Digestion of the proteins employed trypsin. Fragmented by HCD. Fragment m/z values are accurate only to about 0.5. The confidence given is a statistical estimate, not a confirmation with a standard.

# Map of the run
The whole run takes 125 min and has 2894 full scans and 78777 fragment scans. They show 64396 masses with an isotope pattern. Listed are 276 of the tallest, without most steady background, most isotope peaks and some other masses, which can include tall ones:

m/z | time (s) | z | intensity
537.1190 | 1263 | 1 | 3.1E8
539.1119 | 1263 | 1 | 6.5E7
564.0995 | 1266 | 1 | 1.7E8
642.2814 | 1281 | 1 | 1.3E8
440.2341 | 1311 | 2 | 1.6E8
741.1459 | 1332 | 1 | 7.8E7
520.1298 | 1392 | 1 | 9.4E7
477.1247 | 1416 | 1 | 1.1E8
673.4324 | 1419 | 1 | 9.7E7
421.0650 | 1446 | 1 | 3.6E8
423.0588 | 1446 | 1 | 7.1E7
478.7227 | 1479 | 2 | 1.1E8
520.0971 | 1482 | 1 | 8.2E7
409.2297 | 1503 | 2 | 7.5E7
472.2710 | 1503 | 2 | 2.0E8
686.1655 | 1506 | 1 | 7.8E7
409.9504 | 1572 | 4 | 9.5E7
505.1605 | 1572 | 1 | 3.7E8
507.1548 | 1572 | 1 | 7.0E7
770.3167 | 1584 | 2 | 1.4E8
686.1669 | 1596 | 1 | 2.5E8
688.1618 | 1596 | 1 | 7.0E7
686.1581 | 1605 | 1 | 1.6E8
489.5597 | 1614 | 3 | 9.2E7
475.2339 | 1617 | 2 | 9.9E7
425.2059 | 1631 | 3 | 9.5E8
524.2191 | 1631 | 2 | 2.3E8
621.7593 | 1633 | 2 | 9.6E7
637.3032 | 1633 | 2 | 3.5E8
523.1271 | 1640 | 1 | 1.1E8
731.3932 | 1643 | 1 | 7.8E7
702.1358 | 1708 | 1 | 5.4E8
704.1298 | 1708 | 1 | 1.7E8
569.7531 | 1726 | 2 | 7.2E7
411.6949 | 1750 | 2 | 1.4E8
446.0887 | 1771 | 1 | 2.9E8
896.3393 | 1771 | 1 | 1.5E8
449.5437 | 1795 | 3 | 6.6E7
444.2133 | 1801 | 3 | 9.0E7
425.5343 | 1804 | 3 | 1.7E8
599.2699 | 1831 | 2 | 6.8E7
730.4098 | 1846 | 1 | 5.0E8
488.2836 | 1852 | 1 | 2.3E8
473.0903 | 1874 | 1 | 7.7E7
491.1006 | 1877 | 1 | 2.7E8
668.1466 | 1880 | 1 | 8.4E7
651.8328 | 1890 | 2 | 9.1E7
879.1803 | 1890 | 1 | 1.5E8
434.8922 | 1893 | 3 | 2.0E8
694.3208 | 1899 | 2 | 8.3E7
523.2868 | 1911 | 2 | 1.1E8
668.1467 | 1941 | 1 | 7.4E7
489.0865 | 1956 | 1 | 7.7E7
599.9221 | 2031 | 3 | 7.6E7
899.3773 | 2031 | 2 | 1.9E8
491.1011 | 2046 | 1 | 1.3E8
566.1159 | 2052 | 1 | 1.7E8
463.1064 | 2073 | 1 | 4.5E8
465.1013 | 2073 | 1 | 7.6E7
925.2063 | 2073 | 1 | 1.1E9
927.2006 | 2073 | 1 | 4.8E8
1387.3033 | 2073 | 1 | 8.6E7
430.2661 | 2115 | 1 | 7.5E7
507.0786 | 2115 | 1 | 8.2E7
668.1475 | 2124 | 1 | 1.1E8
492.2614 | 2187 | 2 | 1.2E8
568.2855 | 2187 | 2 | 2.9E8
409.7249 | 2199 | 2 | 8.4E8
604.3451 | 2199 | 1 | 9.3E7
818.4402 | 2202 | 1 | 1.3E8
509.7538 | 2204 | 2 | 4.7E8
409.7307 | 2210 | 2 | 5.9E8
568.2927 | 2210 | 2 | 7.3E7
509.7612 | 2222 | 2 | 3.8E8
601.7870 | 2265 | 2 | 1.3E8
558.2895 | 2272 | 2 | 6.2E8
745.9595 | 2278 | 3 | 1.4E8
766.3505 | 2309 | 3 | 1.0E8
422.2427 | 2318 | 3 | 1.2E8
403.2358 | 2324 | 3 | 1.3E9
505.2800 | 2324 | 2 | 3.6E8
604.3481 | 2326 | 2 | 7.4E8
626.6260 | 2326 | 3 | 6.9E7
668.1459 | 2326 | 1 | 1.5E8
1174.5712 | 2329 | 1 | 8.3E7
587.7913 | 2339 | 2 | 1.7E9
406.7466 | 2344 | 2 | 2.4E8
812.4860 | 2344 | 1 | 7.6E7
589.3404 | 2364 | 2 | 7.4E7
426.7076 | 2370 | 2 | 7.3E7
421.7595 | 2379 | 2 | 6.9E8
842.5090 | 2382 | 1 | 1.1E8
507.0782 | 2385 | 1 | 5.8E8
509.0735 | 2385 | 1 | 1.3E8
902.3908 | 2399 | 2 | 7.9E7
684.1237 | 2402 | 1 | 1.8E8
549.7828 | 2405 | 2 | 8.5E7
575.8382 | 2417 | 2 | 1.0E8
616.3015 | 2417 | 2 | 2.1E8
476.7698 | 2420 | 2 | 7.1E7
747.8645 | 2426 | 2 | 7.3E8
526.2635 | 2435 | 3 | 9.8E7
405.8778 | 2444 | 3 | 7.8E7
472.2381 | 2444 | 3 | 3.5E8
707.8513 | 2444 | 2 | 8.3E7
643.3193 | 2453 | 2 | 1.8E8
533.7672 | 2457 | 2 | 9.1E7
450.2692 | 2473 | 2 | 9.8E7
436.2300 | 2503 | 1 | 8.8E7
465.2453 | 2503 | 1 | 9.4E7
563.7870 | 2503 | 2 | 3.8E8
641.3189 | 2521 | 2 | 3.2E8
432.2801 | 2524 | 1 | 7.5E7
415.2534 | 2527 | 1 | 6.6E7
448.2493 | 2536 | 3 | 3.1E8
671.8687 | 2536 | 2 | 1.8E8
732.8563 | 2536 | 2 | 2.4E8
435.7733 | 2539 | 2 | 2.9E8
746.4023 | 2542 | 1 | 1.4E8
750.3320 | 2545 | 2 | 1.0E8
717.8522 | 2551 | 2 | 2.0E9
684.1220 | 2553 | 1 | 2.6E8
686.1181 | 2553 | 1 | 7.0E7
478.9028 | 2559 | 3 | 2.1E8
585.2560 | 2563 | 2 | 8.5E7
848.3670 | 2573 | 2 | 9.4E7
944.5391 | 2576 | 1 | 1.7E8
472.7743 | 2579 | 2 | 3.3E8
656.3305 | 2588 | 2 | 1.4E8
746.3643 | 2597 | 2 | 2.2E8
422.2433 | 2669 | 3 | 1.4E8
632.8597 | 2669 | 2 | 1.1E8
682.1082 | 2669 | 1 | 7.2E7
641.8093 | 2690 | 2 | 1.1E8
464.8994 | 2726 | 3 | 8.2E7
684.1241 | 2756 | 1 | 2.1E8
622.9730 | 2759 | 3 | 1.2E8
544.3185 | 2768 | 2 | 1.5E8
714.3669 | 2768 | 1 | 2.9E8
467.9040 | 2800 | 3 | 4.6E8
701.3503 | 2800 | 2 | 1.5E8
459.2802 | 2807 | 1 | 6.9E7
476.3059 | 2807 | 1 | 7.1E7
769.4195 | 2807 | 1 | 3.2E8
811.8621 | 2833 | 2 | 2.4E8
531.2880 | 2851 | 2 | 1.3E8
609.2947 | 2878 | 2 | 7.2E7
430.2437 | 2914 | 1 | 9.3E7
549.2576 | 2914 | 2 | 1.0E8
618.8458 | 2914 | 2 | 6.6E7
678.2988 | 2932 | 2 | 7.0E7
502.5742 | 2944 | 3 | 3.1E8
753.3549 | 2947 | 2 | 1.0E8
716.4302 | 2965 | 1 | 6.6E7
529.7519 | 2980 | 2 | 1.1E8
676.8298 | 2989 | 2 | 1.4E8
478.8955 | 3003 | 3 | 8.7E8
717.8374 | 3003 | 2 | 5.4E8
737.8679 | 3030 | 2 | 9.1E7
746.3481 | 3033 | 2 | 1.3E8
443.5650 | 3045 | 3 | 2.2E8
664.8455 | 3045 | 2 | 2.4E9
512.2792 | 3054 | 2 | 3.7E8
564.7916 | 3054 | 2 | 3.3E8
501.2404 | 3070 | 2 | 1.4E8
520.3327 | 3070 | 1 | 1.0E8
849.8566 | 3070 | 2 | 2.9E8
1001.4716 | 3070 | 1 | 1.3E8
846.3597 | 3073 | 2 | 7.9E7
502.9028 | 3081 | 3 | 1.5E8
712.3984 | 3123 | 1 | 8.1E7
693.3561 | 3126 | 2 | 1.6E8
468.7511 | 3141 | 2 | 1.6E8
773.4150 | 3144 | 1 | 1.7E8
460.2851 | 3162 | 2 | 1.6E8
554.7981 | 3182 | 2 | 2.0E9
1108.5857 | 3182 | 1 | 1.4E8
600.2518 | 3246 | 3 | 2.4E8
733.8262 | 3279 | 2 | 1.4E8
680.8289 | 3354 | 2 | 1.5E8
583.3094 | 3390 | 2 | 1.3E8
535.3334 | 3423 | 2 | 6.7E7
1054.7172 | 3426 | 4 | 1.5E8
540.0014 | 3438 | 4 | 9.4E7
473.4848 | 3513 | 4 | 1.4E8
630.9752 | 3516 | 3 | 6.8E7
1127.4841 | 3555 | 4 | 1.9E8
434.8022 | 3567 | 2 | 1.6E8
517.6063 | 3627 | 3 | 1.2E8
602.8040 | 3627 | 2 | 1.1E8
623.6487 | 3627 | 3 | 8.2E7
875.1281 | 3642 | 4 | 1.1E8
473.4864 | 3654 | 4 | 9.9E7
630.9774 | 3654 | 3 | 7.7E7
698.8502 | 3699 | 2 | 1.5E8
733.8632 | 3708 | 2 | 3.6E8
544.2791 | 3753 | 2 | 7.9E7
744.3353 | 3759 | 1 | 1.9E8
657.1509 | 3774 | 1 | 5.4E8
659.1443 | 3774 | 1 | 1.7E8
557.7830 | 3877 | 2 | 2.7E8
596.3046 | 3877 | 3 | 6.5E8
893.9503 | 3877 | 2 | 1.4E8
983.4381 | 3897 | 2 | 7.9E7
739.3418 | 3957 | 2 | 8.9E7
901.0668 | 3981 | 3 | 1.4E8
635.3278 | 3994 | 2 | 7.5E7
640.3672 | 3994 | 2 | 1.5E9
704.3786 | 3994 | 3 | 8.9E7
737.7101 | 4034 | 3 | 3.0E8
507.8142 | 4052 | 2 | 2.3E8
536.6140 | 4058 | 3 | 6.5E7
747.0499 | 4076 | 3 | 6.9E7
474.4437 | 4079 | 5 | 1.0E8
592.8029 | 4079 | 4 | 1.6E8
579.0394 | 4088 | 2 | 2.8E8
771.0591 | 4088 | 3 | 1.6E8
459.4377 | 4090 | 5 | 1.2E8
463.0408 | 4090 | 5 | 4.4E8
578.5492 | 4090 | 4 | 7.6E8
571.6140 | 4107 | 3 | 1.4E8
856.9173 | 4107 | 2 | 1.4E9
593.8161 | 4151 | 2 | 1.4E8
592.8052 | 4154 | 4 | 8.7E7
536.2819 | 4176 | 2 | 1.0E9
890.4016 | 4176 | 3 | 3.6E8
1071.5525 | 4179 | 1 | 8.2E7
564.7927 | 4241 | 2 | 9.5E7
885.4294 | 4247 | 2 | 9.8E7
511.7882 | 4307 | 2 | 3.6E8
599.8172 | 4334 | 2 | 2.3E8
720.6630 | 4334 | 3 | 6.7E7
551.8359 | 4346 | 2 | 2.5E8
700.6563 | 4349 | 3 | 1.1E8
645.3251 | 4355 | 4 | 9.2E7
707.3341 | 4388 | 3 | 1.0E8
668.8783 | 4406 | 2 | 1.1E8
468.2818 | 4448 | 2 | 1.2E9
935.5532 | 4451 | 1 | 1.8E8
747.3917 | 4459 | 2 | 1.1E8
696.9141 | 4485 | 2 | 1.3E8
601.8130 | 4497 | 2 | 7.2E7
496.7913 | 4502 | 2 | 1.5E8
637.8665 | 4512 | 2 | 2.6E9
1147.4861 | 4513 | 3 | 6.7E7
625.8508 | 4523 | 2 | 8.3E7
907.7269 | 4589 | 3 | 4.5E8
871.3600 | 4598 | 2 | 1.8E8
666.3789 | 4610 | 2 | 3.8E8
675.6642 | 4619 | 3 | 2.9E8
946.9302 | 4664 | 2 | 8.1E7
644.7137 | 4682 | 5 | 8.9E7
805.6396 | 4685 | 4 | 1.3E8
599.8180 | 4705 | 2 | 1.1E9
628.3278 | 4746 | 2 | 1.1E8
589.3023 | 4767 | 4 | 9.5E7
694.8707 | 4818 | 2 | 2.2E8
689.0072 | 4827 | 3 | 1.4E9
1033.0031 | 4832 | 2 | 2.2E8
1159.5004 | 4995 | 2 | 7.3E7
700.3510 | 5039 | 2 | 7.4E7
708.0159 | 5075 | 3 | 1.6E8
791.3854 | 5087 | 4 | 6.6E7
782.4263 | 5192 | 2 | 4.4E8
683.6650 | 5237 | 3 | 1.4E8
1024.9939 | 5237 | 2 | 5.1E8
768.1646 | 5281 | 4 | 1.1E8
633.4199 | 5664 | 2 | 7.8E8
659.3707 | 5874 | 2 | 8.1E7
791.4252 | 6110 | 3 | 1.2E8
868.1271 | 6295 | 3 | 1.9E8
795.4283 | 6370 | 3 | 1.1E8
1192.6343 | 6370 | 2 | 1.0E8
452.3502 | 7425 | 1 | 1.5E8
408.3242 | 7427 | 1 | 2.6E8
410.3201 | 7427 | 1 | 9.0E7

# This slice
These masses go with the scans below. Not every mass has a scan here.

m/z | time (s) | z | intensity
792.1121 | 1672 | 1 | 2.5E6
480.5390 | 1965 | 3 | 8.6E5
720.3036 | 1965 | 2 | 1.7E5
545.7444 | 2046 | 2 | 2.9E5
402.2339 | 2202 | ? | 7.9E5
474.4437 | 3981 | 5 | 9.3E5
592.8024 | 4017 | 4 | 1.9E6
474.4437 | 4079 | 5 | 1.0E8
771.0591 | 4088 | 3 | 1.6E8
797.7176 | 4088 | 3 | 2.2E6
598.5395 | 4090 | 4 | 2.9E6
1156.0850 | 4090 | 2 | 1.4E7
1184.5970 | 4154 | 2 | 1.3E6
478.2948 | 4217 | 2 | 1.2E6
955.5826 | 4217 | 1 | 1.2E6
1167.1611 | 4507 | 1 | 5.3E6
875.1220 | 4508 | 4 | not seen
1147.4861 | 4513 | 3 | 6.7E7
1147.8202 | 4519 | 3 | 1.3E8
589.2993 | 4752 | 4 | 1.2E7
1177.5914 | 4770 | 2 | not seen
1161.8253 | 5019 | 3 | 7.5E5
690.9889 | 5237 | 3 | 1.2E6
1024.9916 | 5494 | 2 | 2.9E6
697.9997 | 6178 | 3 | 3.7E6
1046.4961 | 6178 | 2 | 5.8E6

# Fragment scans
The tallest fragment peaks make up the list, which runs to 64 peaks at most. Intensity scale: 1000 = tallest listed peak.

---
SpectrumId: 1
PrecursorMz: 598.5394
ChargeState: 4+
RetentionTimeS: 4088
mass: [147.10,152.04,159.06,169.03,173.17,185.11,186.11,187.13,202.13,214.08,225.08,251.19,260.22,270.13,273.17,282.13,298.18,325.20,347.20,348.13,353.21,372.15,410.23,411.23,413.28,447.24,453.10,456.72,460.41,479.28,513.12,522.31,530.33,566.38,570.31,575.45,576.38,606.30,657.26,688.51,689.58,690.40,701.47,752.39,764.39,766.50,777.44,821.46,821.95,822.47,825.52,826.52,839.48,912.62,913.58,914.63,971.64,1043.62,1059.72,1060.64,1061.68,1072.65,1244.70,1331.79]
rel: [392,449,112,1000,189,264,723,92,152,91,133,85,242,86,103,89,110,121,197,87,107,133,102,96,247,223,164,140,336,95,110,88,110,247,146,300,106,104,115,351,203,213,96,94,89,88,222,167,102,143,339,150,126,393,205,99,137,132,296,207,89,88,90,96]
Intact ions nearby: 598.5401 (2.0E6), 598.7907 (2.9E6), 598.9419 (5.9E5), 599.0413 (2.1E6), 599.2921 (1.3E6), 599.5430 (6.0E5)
Proposed sequence: GQPATMSC[+57.0215]NISNAFSHIN[+0.9840]ISLK (confidence 98%)
Assignments: y1 at 147.10; y2 at 260.22; y3 at 347.20; y4 at 460.41; y5 at 575.45; y6 at 688.51; y7 at 825.52; y7(2+) at 413.28; y8 at 912.62; y9 at 1059.72; y9(2+) at 530.33; y11 at 1244.70; y12 at 1331.79; b2 at 186.11; y5+i at 576.38; y6+i at 689.58; y7+i at 826.52; y8+i at 913.58

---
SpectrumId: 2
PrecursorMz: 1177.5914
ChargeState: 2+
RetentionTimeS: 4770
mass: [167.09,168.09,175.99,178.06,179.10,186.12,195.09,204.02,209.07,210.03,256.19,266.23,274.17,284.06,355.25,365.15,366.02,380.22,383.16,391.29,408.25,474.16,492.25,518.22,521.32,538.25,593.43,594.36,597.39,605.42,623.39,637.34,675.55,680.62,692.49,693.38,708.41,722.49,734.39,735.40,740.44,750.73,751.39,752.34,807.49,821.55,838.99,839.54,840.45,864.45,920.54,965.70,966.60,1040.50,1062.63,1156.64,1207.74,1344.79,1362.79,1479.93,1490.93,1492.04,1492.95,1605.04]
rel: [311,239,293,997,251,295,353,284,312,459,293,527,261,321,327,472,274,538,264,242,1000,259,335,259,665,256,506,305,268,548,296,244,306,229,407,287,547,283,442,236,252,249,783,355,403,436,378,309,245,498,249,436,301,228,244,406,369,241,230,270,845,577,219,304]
Proposed sequence: [+43.0058]-AVGHLDDLPGTLSDLSDLHAHK (confidence 35%)
Assignments: y3 at 355.25; y4 at 492.25; y5 at 605.42; y7 at 807.49; y8 at 920.54; y14 at 1490.93; b4 at 408.25; b5 at 521.32; b7 at 751.39; b8 at 864.45; y2-H2O at 266.23; a2 at 186.12; a4 at 380.22; b7+i at 752.34; y14+i at 1492.04

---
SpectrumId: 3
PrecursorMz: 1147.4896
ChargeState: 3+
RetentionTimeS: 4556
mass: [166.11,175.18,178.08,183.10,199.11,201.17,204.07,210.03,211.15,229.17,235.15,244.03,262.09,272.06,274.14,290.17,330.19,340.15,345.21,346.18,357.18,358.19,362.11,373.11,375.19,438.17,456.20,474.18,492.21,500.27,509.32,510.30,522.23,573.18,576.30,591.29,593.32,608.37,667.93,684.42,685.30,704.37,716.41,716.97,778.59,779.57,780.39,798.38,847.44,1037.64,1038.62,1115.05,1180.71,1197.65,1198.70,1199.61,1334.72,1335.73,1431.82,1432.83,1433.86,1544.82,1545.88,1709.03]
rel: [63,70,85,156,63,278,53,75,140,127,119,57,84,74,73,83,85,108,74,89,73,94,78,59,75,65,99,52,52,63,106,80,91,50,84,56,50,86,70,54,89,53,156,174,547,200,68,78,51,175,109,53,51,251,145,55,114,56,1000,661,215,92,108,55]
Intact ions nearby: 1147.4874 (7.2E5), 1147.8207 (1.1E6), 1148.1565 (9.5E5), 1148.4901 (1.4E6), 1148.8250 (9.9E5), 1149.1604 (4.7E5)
Proposed sequence: EVEC[+57.0215]TTYSEIC[+57.0215]TMEYIPHC[+57.0215]GSDGIVYGNR (confidence 90%)
Assignments: y1 at 175.18; y3 at 346.18; y4 at 509.32; y5 at 608.37; y7 at 778.59; y10 at 1037.64; y11 at 1197.65; y12 at 1334.72; y12(2+) at 667.93; y13 at 1431.82; y13(2+) at 716.41; y14 at 1544.82; y19(2+) at 1115.05; b2 at 229.17; b3 at 358.19; b2-H2O at 211.15; b4-H2O at 500.27; a2 at 201.17; a3 at 330.19; y7+i at 779.57; y10+i at 1038.62; y11+i at 1198.70; y12+i at 1335.73; y13+i at 1432.83; y14+i at 1545.88

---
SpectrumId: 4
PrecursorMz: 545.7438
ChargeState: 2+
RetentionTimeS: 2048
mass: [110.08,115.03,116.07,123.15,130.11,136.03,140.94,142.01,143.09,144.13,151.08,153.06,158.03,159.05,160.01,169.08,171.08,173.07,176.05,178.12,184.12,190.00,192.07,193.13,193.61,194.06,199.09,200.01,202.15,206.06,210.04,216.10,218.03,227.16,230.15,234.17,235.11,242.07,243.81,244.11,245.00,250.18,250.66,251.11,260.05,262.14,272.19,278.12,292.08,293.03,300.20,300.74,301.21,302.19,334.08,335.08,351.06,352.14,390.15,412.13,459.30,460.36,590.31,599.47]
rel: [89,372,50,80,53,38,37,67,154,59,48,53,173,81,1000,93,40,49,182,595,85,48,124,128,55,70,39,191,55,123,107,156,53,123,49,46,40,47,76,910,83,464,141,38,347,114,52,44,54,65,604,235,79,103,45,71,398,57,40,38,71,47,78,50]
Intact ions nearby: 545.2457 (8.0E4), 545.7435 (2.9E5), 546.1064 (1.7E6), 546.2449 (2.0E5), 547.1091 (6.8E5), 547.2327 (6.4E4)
Proposed sequence: EGGGSLAEYHA (confidence 45%)
Assignments: y2 at 227.16; y3 at 390.15; y5 at 590.31; b3 at 244.11; b2-H2O at 169.08; a3 at 216.10; imm. H at 110.08; imm. Y at 136.03

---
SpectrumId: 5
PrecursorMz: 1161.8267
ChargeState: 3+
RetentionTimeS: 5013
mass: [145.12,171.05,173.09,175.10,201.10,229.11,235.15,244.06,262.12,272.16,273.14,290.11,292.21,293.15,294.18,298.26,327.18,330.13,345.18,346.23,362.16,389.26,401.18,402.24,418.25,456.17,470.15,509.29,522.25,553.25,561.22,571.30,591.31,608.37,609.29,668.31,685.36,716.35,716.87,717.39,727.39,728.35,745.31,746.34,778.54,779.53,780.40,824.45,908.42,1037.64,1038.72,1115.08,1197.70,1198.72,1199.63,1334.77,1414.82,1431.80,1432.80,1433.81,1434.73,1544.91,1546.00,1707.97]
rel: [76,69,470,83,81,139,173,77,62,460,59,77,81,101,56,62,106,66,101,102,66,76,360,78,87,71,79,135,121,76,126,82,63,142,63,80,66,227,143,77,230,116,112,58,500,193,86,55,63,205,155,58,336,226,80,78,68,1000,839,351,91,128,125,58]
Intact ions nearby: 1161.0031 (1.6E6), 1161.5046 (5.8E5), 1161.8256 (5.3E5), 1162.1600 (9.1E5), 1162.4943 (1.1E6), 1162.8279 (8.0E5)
Relative to scan 3, the neutral mass is about 43.01 Da heavier. Shared peaks include that scan's y7, y10, y11, y12, y13, y13(2+), y14 and y19(2+). Shifted by that mass: that scan's b2 to 272.16, b3 to 401.18.
Proposed sequence: [+43.0058]-EVEC[+57.0215]TTYSEIC[+57.0215]TMEYIPHC[+57.0215]GSDGIVYGNR (confidence 80%); or [+43.0058]-EVEC[+57.0215]TTYSEIC[+57.0215]TMEYLPHC[+57.0215]GSDGIVYGNR (confidence 5%)
Assignments (first sequence): y1 at 175.10; y3 at 346.23; y4 at 509.29; y5 at 608.37; y7 at 778.54; y10 at 1037.64; y11 at 1197.70; y12 at 1334.77; y13 at 1431.80; y13(2+) at 716.35; y14 at 1544.91; y15 at 1707.97; y19(2+) at 1115.08; b1 at 173.09; b2 at 272.16; b3 at 401.18; b3(2+) at 201.10; b4 at 561.22; y5-NH3 at 591.31; b6-H2O at 745.31; b7-H2O at 908.42; a2 at 244.06; b3+i at 402.24; y5+i at 609.29; b6-H2O+i at 746.34; y7+i at 779.53; y10+i at 1038.72; y11+i at 1198.72; y13+i at 1432.80; y14+i at 1546.00

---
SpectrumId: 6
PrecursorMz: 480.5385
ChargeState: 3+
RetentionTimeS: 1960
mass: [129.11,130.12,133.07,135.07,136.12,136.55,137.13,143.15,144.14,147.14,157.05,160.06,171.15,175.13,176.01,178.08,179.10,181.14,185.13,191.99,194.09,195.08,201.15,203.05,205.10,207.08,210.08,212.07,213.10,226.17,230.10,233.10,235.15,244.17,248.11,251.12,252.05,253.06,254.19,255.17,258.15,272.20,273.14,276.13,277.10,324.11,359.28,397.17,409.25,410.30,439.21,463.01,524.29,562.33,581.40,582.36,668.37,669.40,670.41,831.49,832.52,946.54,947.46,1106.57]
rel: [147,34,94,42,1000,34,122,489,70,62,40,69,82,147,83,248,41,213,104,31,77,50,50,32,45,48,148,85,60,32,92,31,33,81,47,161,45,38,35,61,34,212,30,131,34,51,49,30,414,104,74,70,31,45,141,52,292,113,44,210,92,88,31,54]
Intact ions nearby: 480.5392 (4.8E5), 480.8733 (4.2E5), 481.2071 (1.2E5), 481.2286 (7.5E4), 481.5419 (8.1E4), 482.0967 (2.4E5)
Proposed sequence: GLYC[+57.0215]DYSGDHPR (confidence 99%)
Assignments: y1 at 175.13; y2 at 272.20; y3 at 409.25; y4 at 524.29; y5 at 581.40; y6 at 668.37; y7 at 831.49; y8 at 946.54; y9 at 1106.57; b2 at 171.15; y2-NH3 at 255.17; a2 at 143.15; imm. Y at 136.12; y3+i at 410.30; y5+i at 582.36; y6+i at 669.40; y7+i at 832.52; y8+i at 947.46

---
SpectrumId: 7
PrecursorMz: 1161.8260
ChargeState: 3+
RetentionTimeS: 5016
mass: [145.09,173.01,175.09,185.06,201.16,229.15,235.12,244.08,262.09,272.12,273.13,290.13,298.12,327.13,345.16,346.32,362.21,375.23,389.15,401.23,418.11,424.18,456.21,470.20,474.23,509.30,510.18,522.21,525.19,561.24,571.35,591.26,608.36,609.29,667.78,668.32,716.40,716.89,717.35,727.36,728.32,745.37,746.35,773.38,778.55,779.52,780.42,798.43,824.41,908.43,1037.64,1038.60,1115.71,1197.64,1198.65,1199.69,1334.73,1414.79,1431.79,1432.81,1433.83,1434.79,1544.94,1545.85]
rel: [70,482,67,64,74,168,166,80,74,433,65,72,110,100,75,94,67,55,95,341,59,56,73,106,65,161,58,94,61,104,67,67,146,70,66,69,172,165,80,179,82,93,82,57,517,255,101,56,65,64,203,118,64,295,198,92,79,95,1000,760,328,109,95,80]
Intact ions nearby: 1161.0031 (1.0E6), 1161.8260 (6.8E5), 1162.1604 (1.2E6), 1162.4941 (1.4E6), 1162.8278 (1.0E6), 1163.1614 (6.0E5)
Relative to scan 3, this peptide measures about 43.01 Da heavier. Shared peaks include scan 3's y7, y10, y11, y12, y12(2+), y13, y13(2+) and y14. Moved by the same mass: that scan's b2 to 272.12, b3 to 401.23.
Proposed sequence: [+43.0058]-EVEC[+57.0215]TTYSEIC[+57.0215]TMEYIPHC[+57.0215]GSDGIVYGNR (confidence 80%); or [+43.0058]-EVEC[+57.0215]TTYSEIC[+57.0215]TMEYLPHC[+57.0215]GSDGIVYGNR (confidence 5%)
Assignments (first sequence): y1 at 175.09; y3 at 346.32; y4 at 509.30; y5 at 608.36; y7 at 778.55; y10 at 1037.64; y11 at 1197.64; y12 at 1334.73; y12(2+) at 667.78; y13 at 1431.79; y13(2+) at 716.40; y14 at 1544.94; b1 at 173.01; b2 at 272.12; b3 at 401.23; b4 at 561.24; y5-NH3 at 591.26; y13-NH3 at 1414.79; b6-H2O at 745.37; b7-H2O at 908.43; a2 at 244.08; y4+i at 510.18; y5+i at 609.29; y7+i at 779.52; y10+i at 1038.60; y11+i at 1198.65; y13+i at 1432.81; y14+i at 1545.85

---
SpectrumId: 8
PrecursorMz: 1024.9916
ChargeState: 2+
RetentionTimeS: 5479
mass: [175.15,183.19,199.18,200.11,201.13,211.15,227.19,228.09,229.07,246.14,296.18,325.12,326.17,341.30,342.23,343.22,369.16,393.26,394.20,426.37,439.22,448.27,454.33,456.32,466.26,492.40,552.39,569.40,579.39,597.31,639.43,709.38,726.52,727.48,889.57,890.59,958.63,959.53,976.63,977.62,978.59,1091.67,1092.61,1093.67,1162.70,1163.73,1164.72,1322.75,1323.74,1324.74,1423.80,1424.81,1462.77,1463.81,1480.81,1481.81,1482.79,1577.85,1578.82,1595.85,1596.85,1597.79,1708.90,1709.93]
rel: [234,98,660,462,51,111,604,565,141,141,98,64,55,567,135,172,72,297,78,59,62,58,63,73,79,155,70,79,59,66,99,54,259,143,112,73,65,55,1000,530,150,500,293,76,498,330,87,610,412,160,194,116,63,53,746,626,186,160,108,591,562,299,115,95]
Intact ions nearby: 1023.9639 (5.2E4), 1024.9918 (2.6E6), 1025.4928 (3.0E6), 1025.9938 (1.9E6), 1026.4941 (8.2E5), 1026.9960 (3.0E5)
Proposed sequence: LLNLDGTC[+57.0215]ADSYSFVFAR (confidence 99%)
Assignments: y1 at 175.15; y2 at 246.14; y3 at 393.26; y4 at 492.40; y5 at 639.43; y6 at 726.52; y7 at 889.57; y8 at 976.63; y9 at 1091.67; y10 at 1162.70; y11 at 1322.75; y12 at 1423.80; y13 at 1480.81; y14 at 1595.85; y15 at 1708.90; b2 at 227.19; b3 at 341.30; b4 at 454.33; b5 at 569.40; y13-H2O at 1462.77; y14-H2O at 1577.85; b5-NH3 at 552.39; a2 at 199.18; a4 at 426.37; y3+i at 394.20; y7+i at 890.59; y8+i at 977.62; y9+i at 1092.61; y10+i at 1163.73; y12+i at 1424.81; y13+i at 1481.81; y14+i at 1596.85; y15+i at 1709.93

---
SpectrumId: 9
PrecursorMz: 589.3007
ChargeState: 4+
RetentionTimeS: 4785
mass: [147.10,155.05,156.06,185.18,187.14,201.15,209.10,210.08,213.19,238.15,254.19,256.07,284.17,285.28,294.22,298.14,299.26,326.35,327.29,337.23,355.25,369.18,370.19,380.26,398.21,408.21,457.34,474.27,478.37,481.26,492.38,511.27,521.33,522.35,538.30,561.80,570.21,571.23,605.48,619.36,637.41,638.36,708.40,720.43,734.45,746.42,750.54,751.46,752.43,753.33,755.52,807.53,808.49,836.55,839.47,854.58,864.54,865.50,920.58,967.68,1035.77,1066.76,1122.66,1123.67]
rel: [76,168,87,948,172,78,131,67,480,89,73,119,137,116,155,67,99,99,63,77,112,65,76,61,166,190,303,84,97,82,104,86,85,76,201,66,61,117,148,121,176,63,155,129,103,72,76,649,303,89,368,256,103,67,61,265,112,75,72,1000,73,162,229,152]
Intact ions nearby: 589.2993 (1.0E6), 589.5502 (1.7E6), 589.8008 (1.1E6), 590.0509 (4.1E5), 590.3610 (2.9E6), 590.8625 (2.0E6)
Proposed sequence: [+43.0058]-AVGHLDDLPGTLSDLSDLHAHK (confidence 80%)
Assignments: y1 at 147.10; y2 at 284.17; y3 at 355.25; y4 at 492.38; y5 at 605.48; y6 at 720.43; y7 at 807.53; y8 at 920.58; y9 at 1035.77; y10 at 1122.66; y10(2+) at 561.80; b4 at 408.21; b5 at 521.33; b7 at 751.46; b8 at 864.54; b9(2+) at 481.26; y3-H2O at 337.23; y4-H2O at 474.27; a4 at 380.26; a8 at 836.55; b7+i at 752.43; y7+i at 808.49; b8+i at 865.50; y10+i at 1123.67

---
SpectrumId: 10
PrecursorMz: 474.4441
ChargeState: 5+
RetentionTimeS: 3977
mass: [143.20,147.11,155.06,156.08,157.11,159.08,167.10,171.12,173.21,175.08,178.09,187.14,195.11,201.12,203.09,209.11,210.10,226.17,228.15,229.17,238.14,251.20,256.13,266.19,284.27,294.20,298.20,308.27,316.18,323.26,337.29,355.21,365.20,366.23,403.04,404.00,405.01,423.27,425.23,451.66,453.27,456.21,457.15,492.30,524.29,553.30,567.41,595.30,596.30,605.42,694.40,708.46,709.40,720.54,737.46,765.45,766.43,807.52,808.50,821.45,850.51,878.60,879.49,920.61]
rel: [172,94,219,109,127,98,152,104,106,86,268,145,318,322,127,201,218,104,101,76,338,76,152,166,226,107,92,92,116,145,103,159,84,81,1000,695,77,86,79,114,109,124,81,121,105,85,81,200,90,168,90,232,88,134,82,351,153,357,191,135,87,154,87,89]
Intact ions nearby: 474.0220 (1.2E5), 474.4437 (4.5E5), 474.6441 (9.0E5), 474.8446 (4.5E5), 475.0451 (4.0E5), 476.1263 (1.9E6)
Proposed sequence: AVGHLDDLPGTLSD[+57.0215]LSDLHAHK (confidence 15%); or AVGH[+57.0215]LDDLPGTLSDLSDLHAHK (confidence 15%); or AVGHLDD[+57.0215]LPGTLSDLSDLHAHK (confidence 15%); or AVGHLD[+57.0215]DLPGTLSDLSDLHAHK (confidence 15%)
Assignments (first sequence): y1 at 147.11; y2 at 284.27; y3 at 355.21; y4 at 492.30; y5 at 605.42; y6 at 720.54; y7 at 807.52; y8 at 920.61; b2 at 171.12; b3 at 228.15; b4 at 365.20; b7 at 708.46; b8 at 821.45; b12(2+) at 595.30; y14-H2O(2+) at 765.45; a2 at 143.20; y3-H2O or a4 at 337.29; b7+i at 709.40; y7+i at 808.50

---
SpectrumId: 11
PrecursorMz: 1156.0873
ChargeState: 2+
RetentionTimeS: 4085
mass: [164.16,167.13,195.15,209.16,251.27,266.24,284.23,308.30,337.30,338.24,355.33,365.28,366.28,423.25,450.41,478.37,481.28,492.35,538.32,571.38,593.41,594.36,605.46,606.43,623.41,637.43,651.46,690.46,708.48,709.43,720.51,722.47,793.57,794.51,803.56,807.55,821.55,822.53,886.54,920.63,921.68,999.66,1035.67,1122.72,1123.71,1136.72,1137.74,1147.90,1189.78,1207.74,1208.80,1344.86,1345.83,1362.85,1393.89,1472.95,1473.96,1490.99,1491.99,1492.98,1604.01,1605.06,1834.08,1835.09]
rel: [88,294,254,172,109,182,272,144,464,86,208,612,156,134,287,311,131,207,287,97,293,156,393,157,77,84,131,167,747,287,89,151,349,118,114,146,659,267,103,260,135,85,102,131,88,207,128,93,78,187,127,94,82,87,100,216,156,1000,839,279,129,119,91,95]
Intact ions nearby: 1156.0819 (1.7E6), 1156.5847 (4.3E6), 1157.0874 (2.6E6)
Proposed sequence: AVGHLDDLPGTLSDLSDLHAHK (confidence 99%)
Assignments: y2 at 284.23; y3 at 355.33; y4 at 492.35; y5 at 605.46; y6 at 720.51; y7 at 807.55; y8 at 920.63; y9 at 1035.67; y10 at 1122.72; y13 at 1393.89; y14 at 1490.99; y15 at 1604.01; y17 at 1834.08; b4 at 365.28; b5 at 478.37; b6 at 593.41; b7 at 708.48; b8 at 821.55; b12 at 1189.78; y2-H2O at 266.24; b7-H2O at 690.46; b8-H2O at 803.56; a5 at 450.41; y3-H2O or a4 at 337.30; a8 or y15-H2O(2+) at 793.57; b4+i at 366.28; y5+i at 606.43; b7+i at 709.43; b8+i at 822.53; y8+i at 921.68; y10+i at 1123.71; y14+i at 1491.99; y15+i at 1605.06; y17+i at 1835.09

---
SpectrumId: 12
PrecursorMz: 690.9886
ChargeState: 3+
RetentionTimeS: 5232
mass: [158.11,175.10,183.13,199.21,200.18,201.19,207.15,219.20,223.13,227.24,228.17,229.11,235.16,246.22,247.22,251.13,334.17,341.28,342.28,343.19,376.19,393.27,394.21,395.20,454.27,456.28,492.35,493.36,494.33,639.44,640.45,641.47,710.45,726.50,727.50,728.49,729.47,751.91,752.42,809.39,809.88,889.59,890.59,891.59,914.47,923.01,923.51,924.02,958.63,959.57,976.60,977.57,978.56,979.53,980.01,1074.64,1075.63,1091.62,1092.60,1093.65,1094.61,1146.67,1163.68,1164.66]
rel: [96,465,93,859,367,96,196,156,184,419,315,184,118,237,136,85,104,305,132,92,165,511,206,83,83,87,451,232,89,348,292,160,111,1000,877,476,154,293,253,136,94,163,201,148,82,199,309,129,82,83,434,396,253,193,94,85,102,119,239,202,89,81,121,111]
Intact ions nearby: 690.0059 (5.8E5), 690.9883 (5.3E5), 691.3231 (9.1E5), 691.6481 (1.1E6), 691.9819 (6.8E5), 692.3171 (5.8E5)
Proposed sequence: none found

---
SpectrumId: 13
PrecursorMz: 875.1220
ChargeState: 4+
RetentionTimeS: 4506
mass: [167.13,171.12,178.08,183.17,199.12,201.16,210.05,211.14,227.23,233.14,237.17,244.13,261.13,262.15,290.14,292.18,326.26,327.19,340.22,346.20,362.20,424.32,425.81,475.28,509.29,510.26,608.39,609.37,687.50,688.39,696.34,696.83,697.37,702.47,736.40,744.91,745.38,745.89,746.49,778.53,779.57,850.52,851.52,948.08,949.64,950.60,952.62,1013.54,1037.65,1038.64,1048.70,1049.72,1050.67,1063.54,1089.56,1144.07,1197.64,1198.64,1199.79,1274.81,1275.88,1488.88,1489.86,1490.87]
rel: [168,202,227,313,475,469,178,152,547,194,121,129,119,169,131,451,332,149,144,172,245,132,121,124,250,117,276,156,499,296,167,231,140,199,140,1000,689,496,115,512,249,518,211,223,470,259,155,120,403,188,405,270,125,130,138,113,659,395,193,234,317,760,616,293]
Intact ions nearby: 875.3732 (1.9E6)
Proposed sequence: EVEC[+57.0215]TTYSEIC[+57.0215]TMEYLPH[+57.0215]C[+57.0215]GSDGIVYGNR (confidence 20%); or EVEC[+57.0215]TTYSEIC[+57.0215]TMEYIPHC[+57.0215]GSD[+57.0215]GIVYGNR (confidence 15%)
Assignments (first sequence): y3 at 346.20; y4 at 509.29; y5 at 608.39; y7 at 778.53; y10 at 1037.65; y11 at 1197.64; y12(2+) at 696.34; y13 at 1488.88; y13(2+) at 744.91; y18(2+) at 1063.54; b3-H2O at 340.22; b6-H2O at 702.47; a2 at 201.16; y7+i at 779.57; y10+i at 1038.64; y11+i at 1198.64; y13+i at 1489.86

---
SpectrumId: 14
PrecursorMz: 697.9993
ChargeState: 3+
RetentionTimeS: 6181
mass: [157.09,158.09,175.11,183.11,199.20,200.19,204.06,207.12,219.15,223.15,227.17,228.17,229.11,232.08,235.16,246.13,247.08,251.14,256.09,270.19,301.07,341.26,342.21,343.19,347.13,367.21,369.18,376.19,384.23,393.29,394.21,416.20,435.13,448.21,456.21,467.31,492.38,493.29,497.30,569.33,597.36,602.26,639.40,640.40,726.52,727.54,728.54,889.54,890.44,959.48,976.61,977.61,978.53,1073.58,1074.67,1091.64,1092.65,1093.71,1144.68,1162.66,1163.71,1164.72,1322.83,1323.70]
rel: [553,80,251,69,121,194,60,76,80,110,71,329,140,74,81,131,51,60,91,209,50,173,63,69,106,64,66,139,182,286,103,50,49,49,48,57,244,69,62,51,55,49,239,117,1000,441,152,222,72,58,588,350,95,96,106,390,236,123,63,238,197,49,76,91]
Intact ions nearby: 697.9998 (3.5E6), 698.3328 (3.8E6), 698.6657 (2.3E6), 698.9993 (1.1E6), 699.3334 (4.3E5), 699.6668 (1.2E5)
Against scan 8, this peptide measures about 43.01 Da heavier. The peaks in common include scan 8's y4, y5, y6, y7, y8, y9, y10 and y11. Shifted by that mass: that scan's b2 to 270.19, b3 to 384.23, b4 to 497.30.
Proposed sequence: [+43.0058]-LLNLDGTC[+57.0215]ADSYSFVFAR (confidence 85%)
Assignments: y1 at 175.11; y2 at 246.13; y3 at 393.29; y4 at 492.38; y5 at 639.40; y6 at 726.52; y7 at 889.54; y8 at 976.61; y9 at 1091.64; y10 at 1162.66; y11 at 1322.83; b1 at 157.09; b2 at 270.19; b3 at 384.23; b4 at 497.30; b11(2+) at 602.26; y2-H2O at 228.17; y3-NH3 at 376.19; y9-H2O at 1073.58; y10-H2O at 1144.68; b3-NH3 at 367.21; y3+i at 394.21; y4+i at 493.29; y5+i at 640.40; y7+i at 890.44; y8+i at 977.61; y9+i at 1092.65; y10+i at 1163.71

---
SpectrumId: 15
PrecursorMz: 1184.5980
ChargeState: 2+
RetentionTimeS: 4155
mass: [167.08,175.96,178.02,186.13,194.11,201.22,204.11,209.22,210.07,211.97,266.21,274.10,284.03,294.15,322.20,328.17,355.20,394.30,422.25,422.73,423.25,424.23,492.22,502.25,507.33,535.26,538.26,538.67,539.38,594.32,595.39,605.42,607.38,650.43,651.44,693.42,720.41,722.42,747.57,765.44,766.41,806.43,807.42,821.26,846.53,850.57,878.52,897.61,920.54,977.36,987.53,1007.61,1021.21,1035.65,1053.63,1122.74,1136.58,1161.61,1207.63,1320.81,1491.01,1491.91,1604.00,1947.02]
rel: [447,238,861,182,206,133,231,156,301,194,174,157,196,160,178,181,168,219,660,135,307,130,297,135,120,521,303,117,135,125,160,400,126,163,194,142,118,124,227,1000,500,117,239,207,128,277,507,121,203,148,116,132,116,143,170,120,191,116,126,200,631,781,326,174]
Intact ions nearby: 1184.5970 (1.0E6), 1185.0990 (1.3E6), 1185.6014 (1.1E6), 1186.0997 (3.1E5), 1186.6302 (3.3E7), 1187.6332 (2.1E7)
Compared with scan 11, the neutral mass is about 57.02 Da heavier. Recurring here: that scan's y5, y6, y7, y8, y9, y10, y14 and y15. Moved by the same mass: scan 11's b4 to 422.25, b5 to 535.26, b6 to 650.43, b7 to 765.44, b8 to 878.52.
Proposed sequence: [+57.0215]-AVGHLDDLPGTLSDLSDLHAHK (confidence 55%); or AVGH[+57.0215]LDDLPGTLSDLSDLHAHK (confidence 15%)
Assignments (first sequence): y3 at 355.20; y4 at 492.22; y5 at 605.42; y6 at 720.41; y7 at 807.42; y8 at 920.54; y9 at 1035.65; y10 at 1122.74; y14 at 1491.01; y15 at 1604.00; y18 at 1947.02; b4 at 422.25; b5 at 535.26; b6 at 650.43; b7 at 765.44; b8 at 878.52; b19(2+) at 1007.61; y2-H2O at 266.21; b2-H2O at 210.07; a4 at 394.30; a5 at 507.33; a8 at 850.57; b7+i at 766.41

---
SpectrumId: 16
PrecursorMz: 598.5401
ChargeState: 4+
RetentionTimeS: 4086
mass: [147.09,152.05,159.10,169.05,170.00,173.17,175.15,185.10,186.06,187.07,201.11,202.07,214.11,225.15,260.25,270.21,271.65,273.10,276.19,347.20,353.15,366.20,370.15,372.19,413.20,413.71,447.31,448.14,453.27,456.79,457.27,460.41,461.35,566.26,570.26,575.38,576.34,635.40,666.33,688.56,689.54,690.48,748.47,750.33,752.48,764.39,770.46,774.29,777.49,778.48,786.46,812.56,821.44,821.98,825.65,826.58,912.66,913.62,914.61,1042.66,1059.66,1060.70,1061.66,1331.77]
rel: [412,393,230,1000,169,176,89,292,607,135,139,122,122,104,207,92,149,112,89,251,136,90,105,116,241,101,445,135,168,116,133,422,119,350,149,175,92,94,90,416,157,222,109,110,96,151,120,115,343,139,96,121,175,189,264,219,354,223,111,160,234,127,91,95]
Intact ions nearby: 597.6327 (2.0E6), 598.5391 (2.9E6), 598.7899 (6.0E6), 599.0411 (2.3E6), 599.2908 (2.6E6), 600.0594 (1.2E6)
Same precursor as scan 1 and at about the same time. Recurring here: that scan's y3, y4, y5, y6, y7, y8, y9 and y12.
Proposed sequence: GQPATMSC[+57.0215]NISNAFSHIN[+0.9840]ISLK (confidence 98%)
Assignments: y1 at 147.09; y2 at 260.25; y3 at 347.20; y4 at 460.41; y5 at 575.38; y6 at 688.56; y7 at 825.65; y8 at 912.66; y8(2+) at 456.79; y9 at 1059.66; y10(2+) at 566.26; y12 at 1331.77; y12(2+) at 666.33; b2 at 186.06; b2-NH3 at 169.05; y9-NH3 or b10-H2O at 1042.66; y4+i at 461.35; y6+i at 689.54; y8+i at 913.62; y9+i at 1060.70

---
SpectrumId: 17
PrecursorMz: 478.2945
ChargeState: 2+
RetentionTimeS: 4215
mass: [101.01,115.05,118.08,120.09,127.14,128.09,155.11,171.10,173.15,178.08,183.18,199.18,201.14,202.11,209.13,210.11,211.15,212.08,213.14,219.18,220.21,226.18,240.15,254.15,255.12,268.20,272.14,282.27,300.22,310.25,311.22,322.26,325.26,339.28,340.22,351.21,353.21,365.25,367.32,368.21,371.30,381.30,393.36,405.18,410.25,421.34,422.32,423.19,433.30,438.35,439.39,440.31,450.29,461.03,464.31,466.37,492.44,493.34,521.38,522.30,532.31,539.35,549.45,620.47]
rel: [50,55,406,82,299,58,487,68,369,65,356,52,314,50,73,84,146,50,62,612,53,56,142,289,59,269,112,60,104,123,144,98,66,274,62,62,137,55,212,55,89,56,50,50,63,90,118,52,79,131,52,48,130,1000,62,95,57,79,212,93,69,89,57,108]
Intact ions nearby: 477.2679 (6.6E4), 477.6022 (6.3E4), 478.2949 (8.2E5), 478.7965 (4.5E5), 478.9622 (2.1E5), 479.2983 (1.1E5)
Proposed sequence: GPIVATVVTV (confidence 99%)
Assignments: y1 at 118.08; y2 at 219.18; b2 at 155.11; b3 at 268.20; b4 at 367.32; b5 at 438.35; b6 at 539.35; y3-H2O at 300.22; b6-H2O at 521.38; b7-H2O at 620.47; a2 at 127.14; a3 at 240.15; a4 at 339.28; b4+i at 368.21; b5+i at 439.39; b6-H2O+i at 522.30

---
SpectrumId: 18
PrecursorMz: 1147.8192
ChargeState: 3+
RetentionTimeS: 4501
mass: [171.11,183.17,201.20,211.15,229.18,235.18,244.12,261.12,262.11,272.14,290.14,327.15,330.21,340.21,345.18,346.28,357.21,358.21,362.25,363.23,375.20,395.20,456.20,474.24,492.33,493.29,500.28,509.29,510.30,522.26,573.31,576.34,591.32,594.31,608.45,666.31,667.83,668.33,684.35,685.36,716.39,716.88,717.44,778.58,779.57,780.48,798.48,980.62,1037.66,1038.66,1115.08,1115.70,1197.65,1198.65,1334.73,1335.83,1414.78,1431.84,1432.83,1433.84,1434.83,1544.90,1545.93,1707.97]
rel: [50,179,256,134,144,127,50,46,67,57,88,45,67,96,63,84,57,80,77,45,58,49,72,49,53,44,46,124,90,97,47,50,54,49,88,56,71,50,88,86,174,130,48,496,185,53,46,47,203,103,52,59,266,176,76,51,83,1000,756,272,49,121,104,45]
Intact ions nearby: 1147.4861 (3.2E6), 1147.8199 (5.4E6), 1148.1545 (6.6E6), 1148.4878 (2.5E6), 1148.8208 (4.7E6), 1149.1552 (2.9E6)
Proposed sequence: EVEC[+57.0215]TTYSEIC[+57.0215]TMEYLPHC[+57.0215]GSDGIVYGNR with an M+1 precursor (confidence 50%)
Assignments: y3 at 346.28; y4 at 509.29; y5 at 608.45; y7 at 778.58; y9 at 980.62; y10 at 1037.66; y11 at 1197.65; y12 at 1334.73; y13 at 1431.84; y13(2+) at 716.39; y14 at 1544.90; y15 at 1707.97; y19(2+) at 1115.08; b2 at 229.18; b3 at 358.21; y4-NH3 at 492.33; y13-NH3 at 1414.78; b2-H2O at 211.15; b3-H2O at 340.21; b4-H2O at 500.28; a2 at 201.20; a3 at 330.21; y7+i at 779.57; y10+i at 1038.66; y11+i at 1198.65; y12+i at 1335.83; y13+i at 1432.83; y14+i at 1545.93

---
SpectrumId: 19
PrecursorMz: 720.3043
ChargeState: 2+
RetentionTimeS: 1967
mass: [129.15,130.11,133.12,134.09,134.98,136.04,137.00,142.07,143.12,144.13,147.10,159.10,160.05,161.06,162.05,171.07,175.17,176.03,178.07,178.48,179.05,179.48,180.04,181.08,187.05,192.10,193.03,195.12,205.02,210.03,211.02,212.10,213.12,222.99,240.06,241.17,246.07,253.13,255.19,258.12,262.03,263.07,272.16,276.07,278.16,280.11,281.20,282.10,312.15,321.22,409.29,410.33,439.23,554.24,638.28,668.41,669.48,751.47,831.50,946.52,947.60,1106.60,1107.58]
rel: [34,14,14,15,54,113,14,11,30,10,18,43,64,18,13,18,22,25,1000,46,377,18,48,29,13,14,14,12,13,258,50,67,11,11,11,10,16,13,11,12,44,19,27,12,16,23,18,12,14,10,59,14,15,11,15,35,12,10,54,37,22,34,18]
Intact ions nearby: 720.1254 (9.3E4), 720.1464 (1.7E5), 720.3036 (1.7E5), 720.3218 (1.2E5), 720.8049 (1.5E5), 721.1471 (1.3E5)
The same neutral mass as scan 6, at another charge and at about the same time. Recurring here: that scan's y1, y2, y3, y6, y7, y8 and y9.
Proposed sequence: GLYC[+57.0215]DYSGDHPR (confidence 90%)
Assignments: y1 at 175.17; y2 at 272.16; y3 at 409.29; y6 at 668.41; y7 at 831.50; y8 at 946.52; y9 at 1106.60; a2 at 143.12; imm. Y at 136.04; y3+i at 410.33; y6+i at 669.48; y8+i at 947.60; y9+i at 1107.58

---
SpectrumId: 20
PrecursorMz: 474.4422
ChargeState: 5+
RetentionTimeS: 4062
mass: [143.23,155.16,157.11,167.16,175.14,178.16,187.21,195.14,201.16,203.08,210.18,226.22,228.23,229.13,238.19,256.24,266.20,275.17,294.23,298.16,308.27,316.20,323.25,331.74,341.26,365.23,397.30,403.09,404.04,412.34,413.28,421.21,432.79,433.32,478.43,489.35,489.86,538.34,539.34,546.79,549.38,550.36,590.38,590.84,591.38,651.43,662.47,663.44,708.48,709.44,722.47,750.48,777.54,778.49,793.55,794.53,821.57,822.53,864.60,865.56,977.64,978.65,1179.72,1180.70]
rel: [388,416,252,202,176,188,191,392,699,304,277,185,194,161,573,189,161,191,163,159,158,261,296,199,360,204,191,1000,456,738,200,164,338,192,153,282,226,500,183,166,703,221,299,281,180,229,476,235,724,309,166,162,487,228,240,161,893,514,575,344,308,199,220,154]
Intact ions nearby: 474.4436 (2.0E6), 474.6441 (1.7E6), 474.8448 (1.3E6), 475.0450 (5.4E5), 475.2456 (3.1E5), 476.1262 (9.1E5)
Relative to scan 11, the neutral mass is about 57.01 Da heavier. The peaks in common include scan 11's b4, b5, b7 and b8. Shifted by that mass: that scan's y2 to 341.26, y3 to 412.34, y4 to 549.38, y5 to 662.47, y6 to 777.54.
Proposed sequence: AVGHLDDLPGTLSDLSDLHAH[+57.0215]K (confidence 60%); or AVGHLDDLPGTLSDLSDLH[+57.0215]AHK (confidence 10%)
Assignments (first sequence): y2 at 341.26; y3 at 412.34; y4 at 549.38; y5 at 662.47; y6 at 777.54; y7 at 864.60; y7(2+) at 432.79; y8 at 977.64; y8(2+) at 489.35; y10 at 1179.72; y10(2+) at 590.38; b3 at 228.23; b4 at 365.23; b5 at 478.43; b7 at 708.48; b8 at 821.57; y2-H2O at 323.25; b3-H2O at 210.18; a2 at 143.23; a8 at 793.55; y3+i at 413.28; y4+i at 550.36; y5+i at 663.44; b7+i at 709.44; y6+i at 778.49; b8+i at 822.53; y7+i at 865.56; y8+i at 978.65; y10+i at 1180.70

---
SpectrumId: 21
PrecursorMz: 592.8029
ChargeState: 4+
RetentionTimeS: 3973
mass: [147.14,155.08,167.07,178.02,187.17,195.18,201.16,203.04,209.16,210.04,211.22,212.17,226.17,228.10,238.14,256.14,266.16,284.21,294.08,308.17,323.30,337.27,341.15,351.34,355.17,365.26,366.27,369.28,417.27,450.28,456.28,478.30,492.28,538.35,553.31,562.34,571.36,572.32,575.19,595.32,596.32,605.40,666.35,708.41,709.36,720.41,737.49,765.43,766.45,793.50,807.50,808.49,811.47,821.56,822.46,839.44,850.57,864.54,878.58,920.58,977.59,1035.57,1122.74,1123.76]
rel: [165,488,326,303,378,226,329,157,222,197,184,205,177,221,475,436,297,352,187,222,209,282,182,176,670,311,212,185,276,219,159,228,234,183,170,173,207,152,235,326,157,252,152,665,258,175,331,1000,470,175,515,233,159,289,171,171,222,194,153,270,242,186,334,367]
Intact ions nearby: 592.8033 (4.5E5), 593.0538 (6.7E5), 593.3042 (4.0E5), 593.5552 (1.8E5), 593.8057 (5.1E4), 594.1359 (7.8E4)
Proposed sequence: AVGHLDD[+57.0215]LPGTLSDLSDLHAHK (confidence 20%); or [+57.0215]-AVGHLDDLPGTLSDLSDLHAHK (confidence 20%); or AVGHLD[+57.0215]DLPGTLSDLSDLHAHK (confidence 15%); or AVGH[+57.0215]LDDLPGTLSDLSDLHAHK (confidence 5%)
Assignments (first sequence): y1 at 147.14; y2 at 284.21; y3 at 355.17; y4 at 492.28; y5 at 605.40; y6 at 720.41; y7 at 807.50; y8 at 920.58; y9 at 1035.57; y10 at 1122.74; b3 at 228.10; b4 at 365.26; b5 at 478.30; b7 at 765.43; b8 at 878.58; y15-H2O(2+) at 793.50; y3-H2O or a4 at 337.27; b7+i at 766.45; y7+i at 808.49

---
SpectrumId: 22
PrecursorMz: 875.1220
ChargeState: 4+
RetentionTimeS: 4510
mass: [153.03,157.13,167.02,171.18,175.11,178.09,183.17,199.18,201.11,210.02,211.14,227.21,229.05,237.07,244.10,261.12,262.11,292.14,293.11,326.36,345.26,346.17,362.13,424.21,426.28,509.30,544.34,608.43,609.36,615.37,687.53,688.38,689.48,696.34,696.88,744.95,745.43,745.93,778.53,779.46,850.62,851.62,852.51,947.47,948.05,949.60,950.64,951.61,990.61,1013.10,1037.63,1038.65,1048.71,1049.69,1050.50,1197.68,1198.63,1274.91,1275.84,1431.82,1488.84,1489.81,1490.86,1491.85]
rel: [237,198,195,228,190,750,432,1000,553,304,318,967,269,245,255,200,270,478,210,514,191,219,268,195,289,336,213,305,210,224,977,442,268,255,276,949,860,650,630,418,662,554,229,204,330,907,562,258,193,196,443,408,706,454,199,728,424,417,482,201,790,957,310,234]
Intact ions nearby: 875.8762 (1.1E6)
Proposed sequence: EVEC[+57.0215]TTYSEIC[+57.0215]TMEYIPH[+57.0215]C[+57.0215]GSDGIVYGNR (confidence 35%)
Assignments: y1 at 175.11; y3 at 346.17; y4 at 509.30; y5 at 608.43; y7 at 778.53; y10 at 1037.63; y11 at 1197.68; y12(2+) at 696.34; y13 at 1488.84; y13(2+) at 744.95; y16(2+) at 947.47; y17(2+) at 1013.10; b2 at 229.05; y1-H2O at 157.13; a2 at 201.11; y11+i at 1198.63

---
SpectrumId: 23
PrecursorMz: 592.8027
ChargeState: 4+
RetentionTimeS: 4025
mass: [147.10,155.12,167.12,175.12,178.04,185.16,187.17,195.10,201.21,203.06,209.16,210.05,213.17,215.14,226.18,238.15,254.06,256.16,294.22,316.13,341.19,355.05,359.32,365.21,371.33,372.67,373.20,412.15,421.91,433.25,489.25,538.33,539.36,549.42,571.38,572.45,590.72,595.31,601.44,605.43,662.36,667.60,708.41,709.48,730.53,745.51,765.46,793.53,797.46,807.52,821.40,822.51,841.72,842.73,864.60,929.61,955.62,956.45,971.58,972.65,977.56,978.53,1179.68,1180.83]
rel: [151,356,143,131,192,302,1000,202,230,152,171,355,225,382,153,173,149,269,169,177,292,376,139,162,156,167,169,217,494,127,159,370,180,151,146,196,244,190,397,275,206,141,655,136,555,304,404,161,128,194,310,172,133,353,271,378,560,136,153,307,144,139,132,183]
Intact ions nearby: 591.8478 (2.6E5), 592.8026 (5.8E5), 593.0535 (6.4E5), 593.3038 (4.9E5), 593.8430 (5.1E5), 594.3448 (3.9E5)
Proposed sequence: not identified

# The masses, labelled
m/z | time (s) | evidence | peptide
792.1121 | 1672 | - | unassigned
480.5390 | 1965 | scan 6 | GLYC[+57.0215]DYSGDHPR
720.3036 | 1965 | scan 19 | GLYC[+57.0215]DYSGDHPR
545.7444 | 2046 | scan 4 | EGGGSLAEYHA (only a guess)
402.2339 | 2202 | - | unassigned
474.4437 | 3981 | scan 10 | AVGHLDDLPGTLSD[+57.0215]LSDLHAHK (only a guess)
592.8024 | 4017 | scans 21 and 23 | AVGHLDD[+57.0215]LPGTLSDLSDLHAHK (only a guess)
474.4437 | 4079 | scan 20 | AVGHLDDLPGTLSDLSDLHAH[+57.0215]K (uncertain)
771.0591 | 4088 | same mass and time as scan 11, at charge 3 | AVGHLDDLPGTLSDLSDLHAHK
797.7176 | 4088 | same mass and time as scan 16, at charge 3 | GQPATMSC[+57.0215]NISNAFSHIN[+0.9840]ISLK
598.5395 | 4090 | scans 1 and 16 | GQPATMSC[+57.0215]NISNAFSHIN[+0.9840]ISLK
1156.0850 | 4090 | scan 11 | AVGHLDDLPGTLSDLSDLHAHK
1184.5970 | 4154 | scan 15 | [+57.0215]-AVGHLDDLPGTLSDLSDLHAHK (uncertain)
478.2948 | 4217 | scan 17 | GPIVATVVTV
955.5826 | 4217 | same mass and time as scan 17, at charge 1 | GPIVATVVTV
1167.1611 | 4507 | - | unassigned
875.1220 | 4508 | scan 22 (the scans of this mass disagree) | EVEC[+57.0215]TTYSEIC[+57.0215]TMEYIPH[+57.0215]C[+57.0215]GSDGIVYGNR (only a guess)
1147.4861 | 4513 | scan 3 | EVEC[+57.0215]TTYSEIC[+57.0215]TMEYIPHC[+57.0215]GSDGIVYGNR
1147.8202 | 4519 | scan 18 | EVEC[+57.0215]TTYSEIC[+57.0215]TMEYLPHC[+57.0215]GSDGIVYGNR with an M+1 precursor (only a guess)
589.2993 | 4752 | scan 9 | [+43.0058]-AVGHLDDLPGTLSDLSDLHAHK (uncertain)
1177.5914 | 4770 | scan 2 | [+43.0058]-AVGHLDDLPGTLSDLSDLHAHK (only a guess)
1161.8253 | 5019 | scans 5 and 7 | [+43.0058]-EVEC[+57.0215]TTYSEIC[+57.0215]TMEYIPHC[+57.0215]GSDGIVYGNR (I or L uncertain)
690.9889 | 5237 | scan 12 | unassigned
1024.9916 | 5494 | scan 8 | LLNLDGTC[+57.0215]ADSYSFVFAR
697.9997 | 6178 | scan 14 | [+43.0058]-LLNLDGTC[+57.0215]ADSYSFVFAR
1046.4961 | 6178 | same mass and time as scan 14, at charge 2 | [+43.0058]-LLNLDGTC[+57.0215]ADSYSFVFAR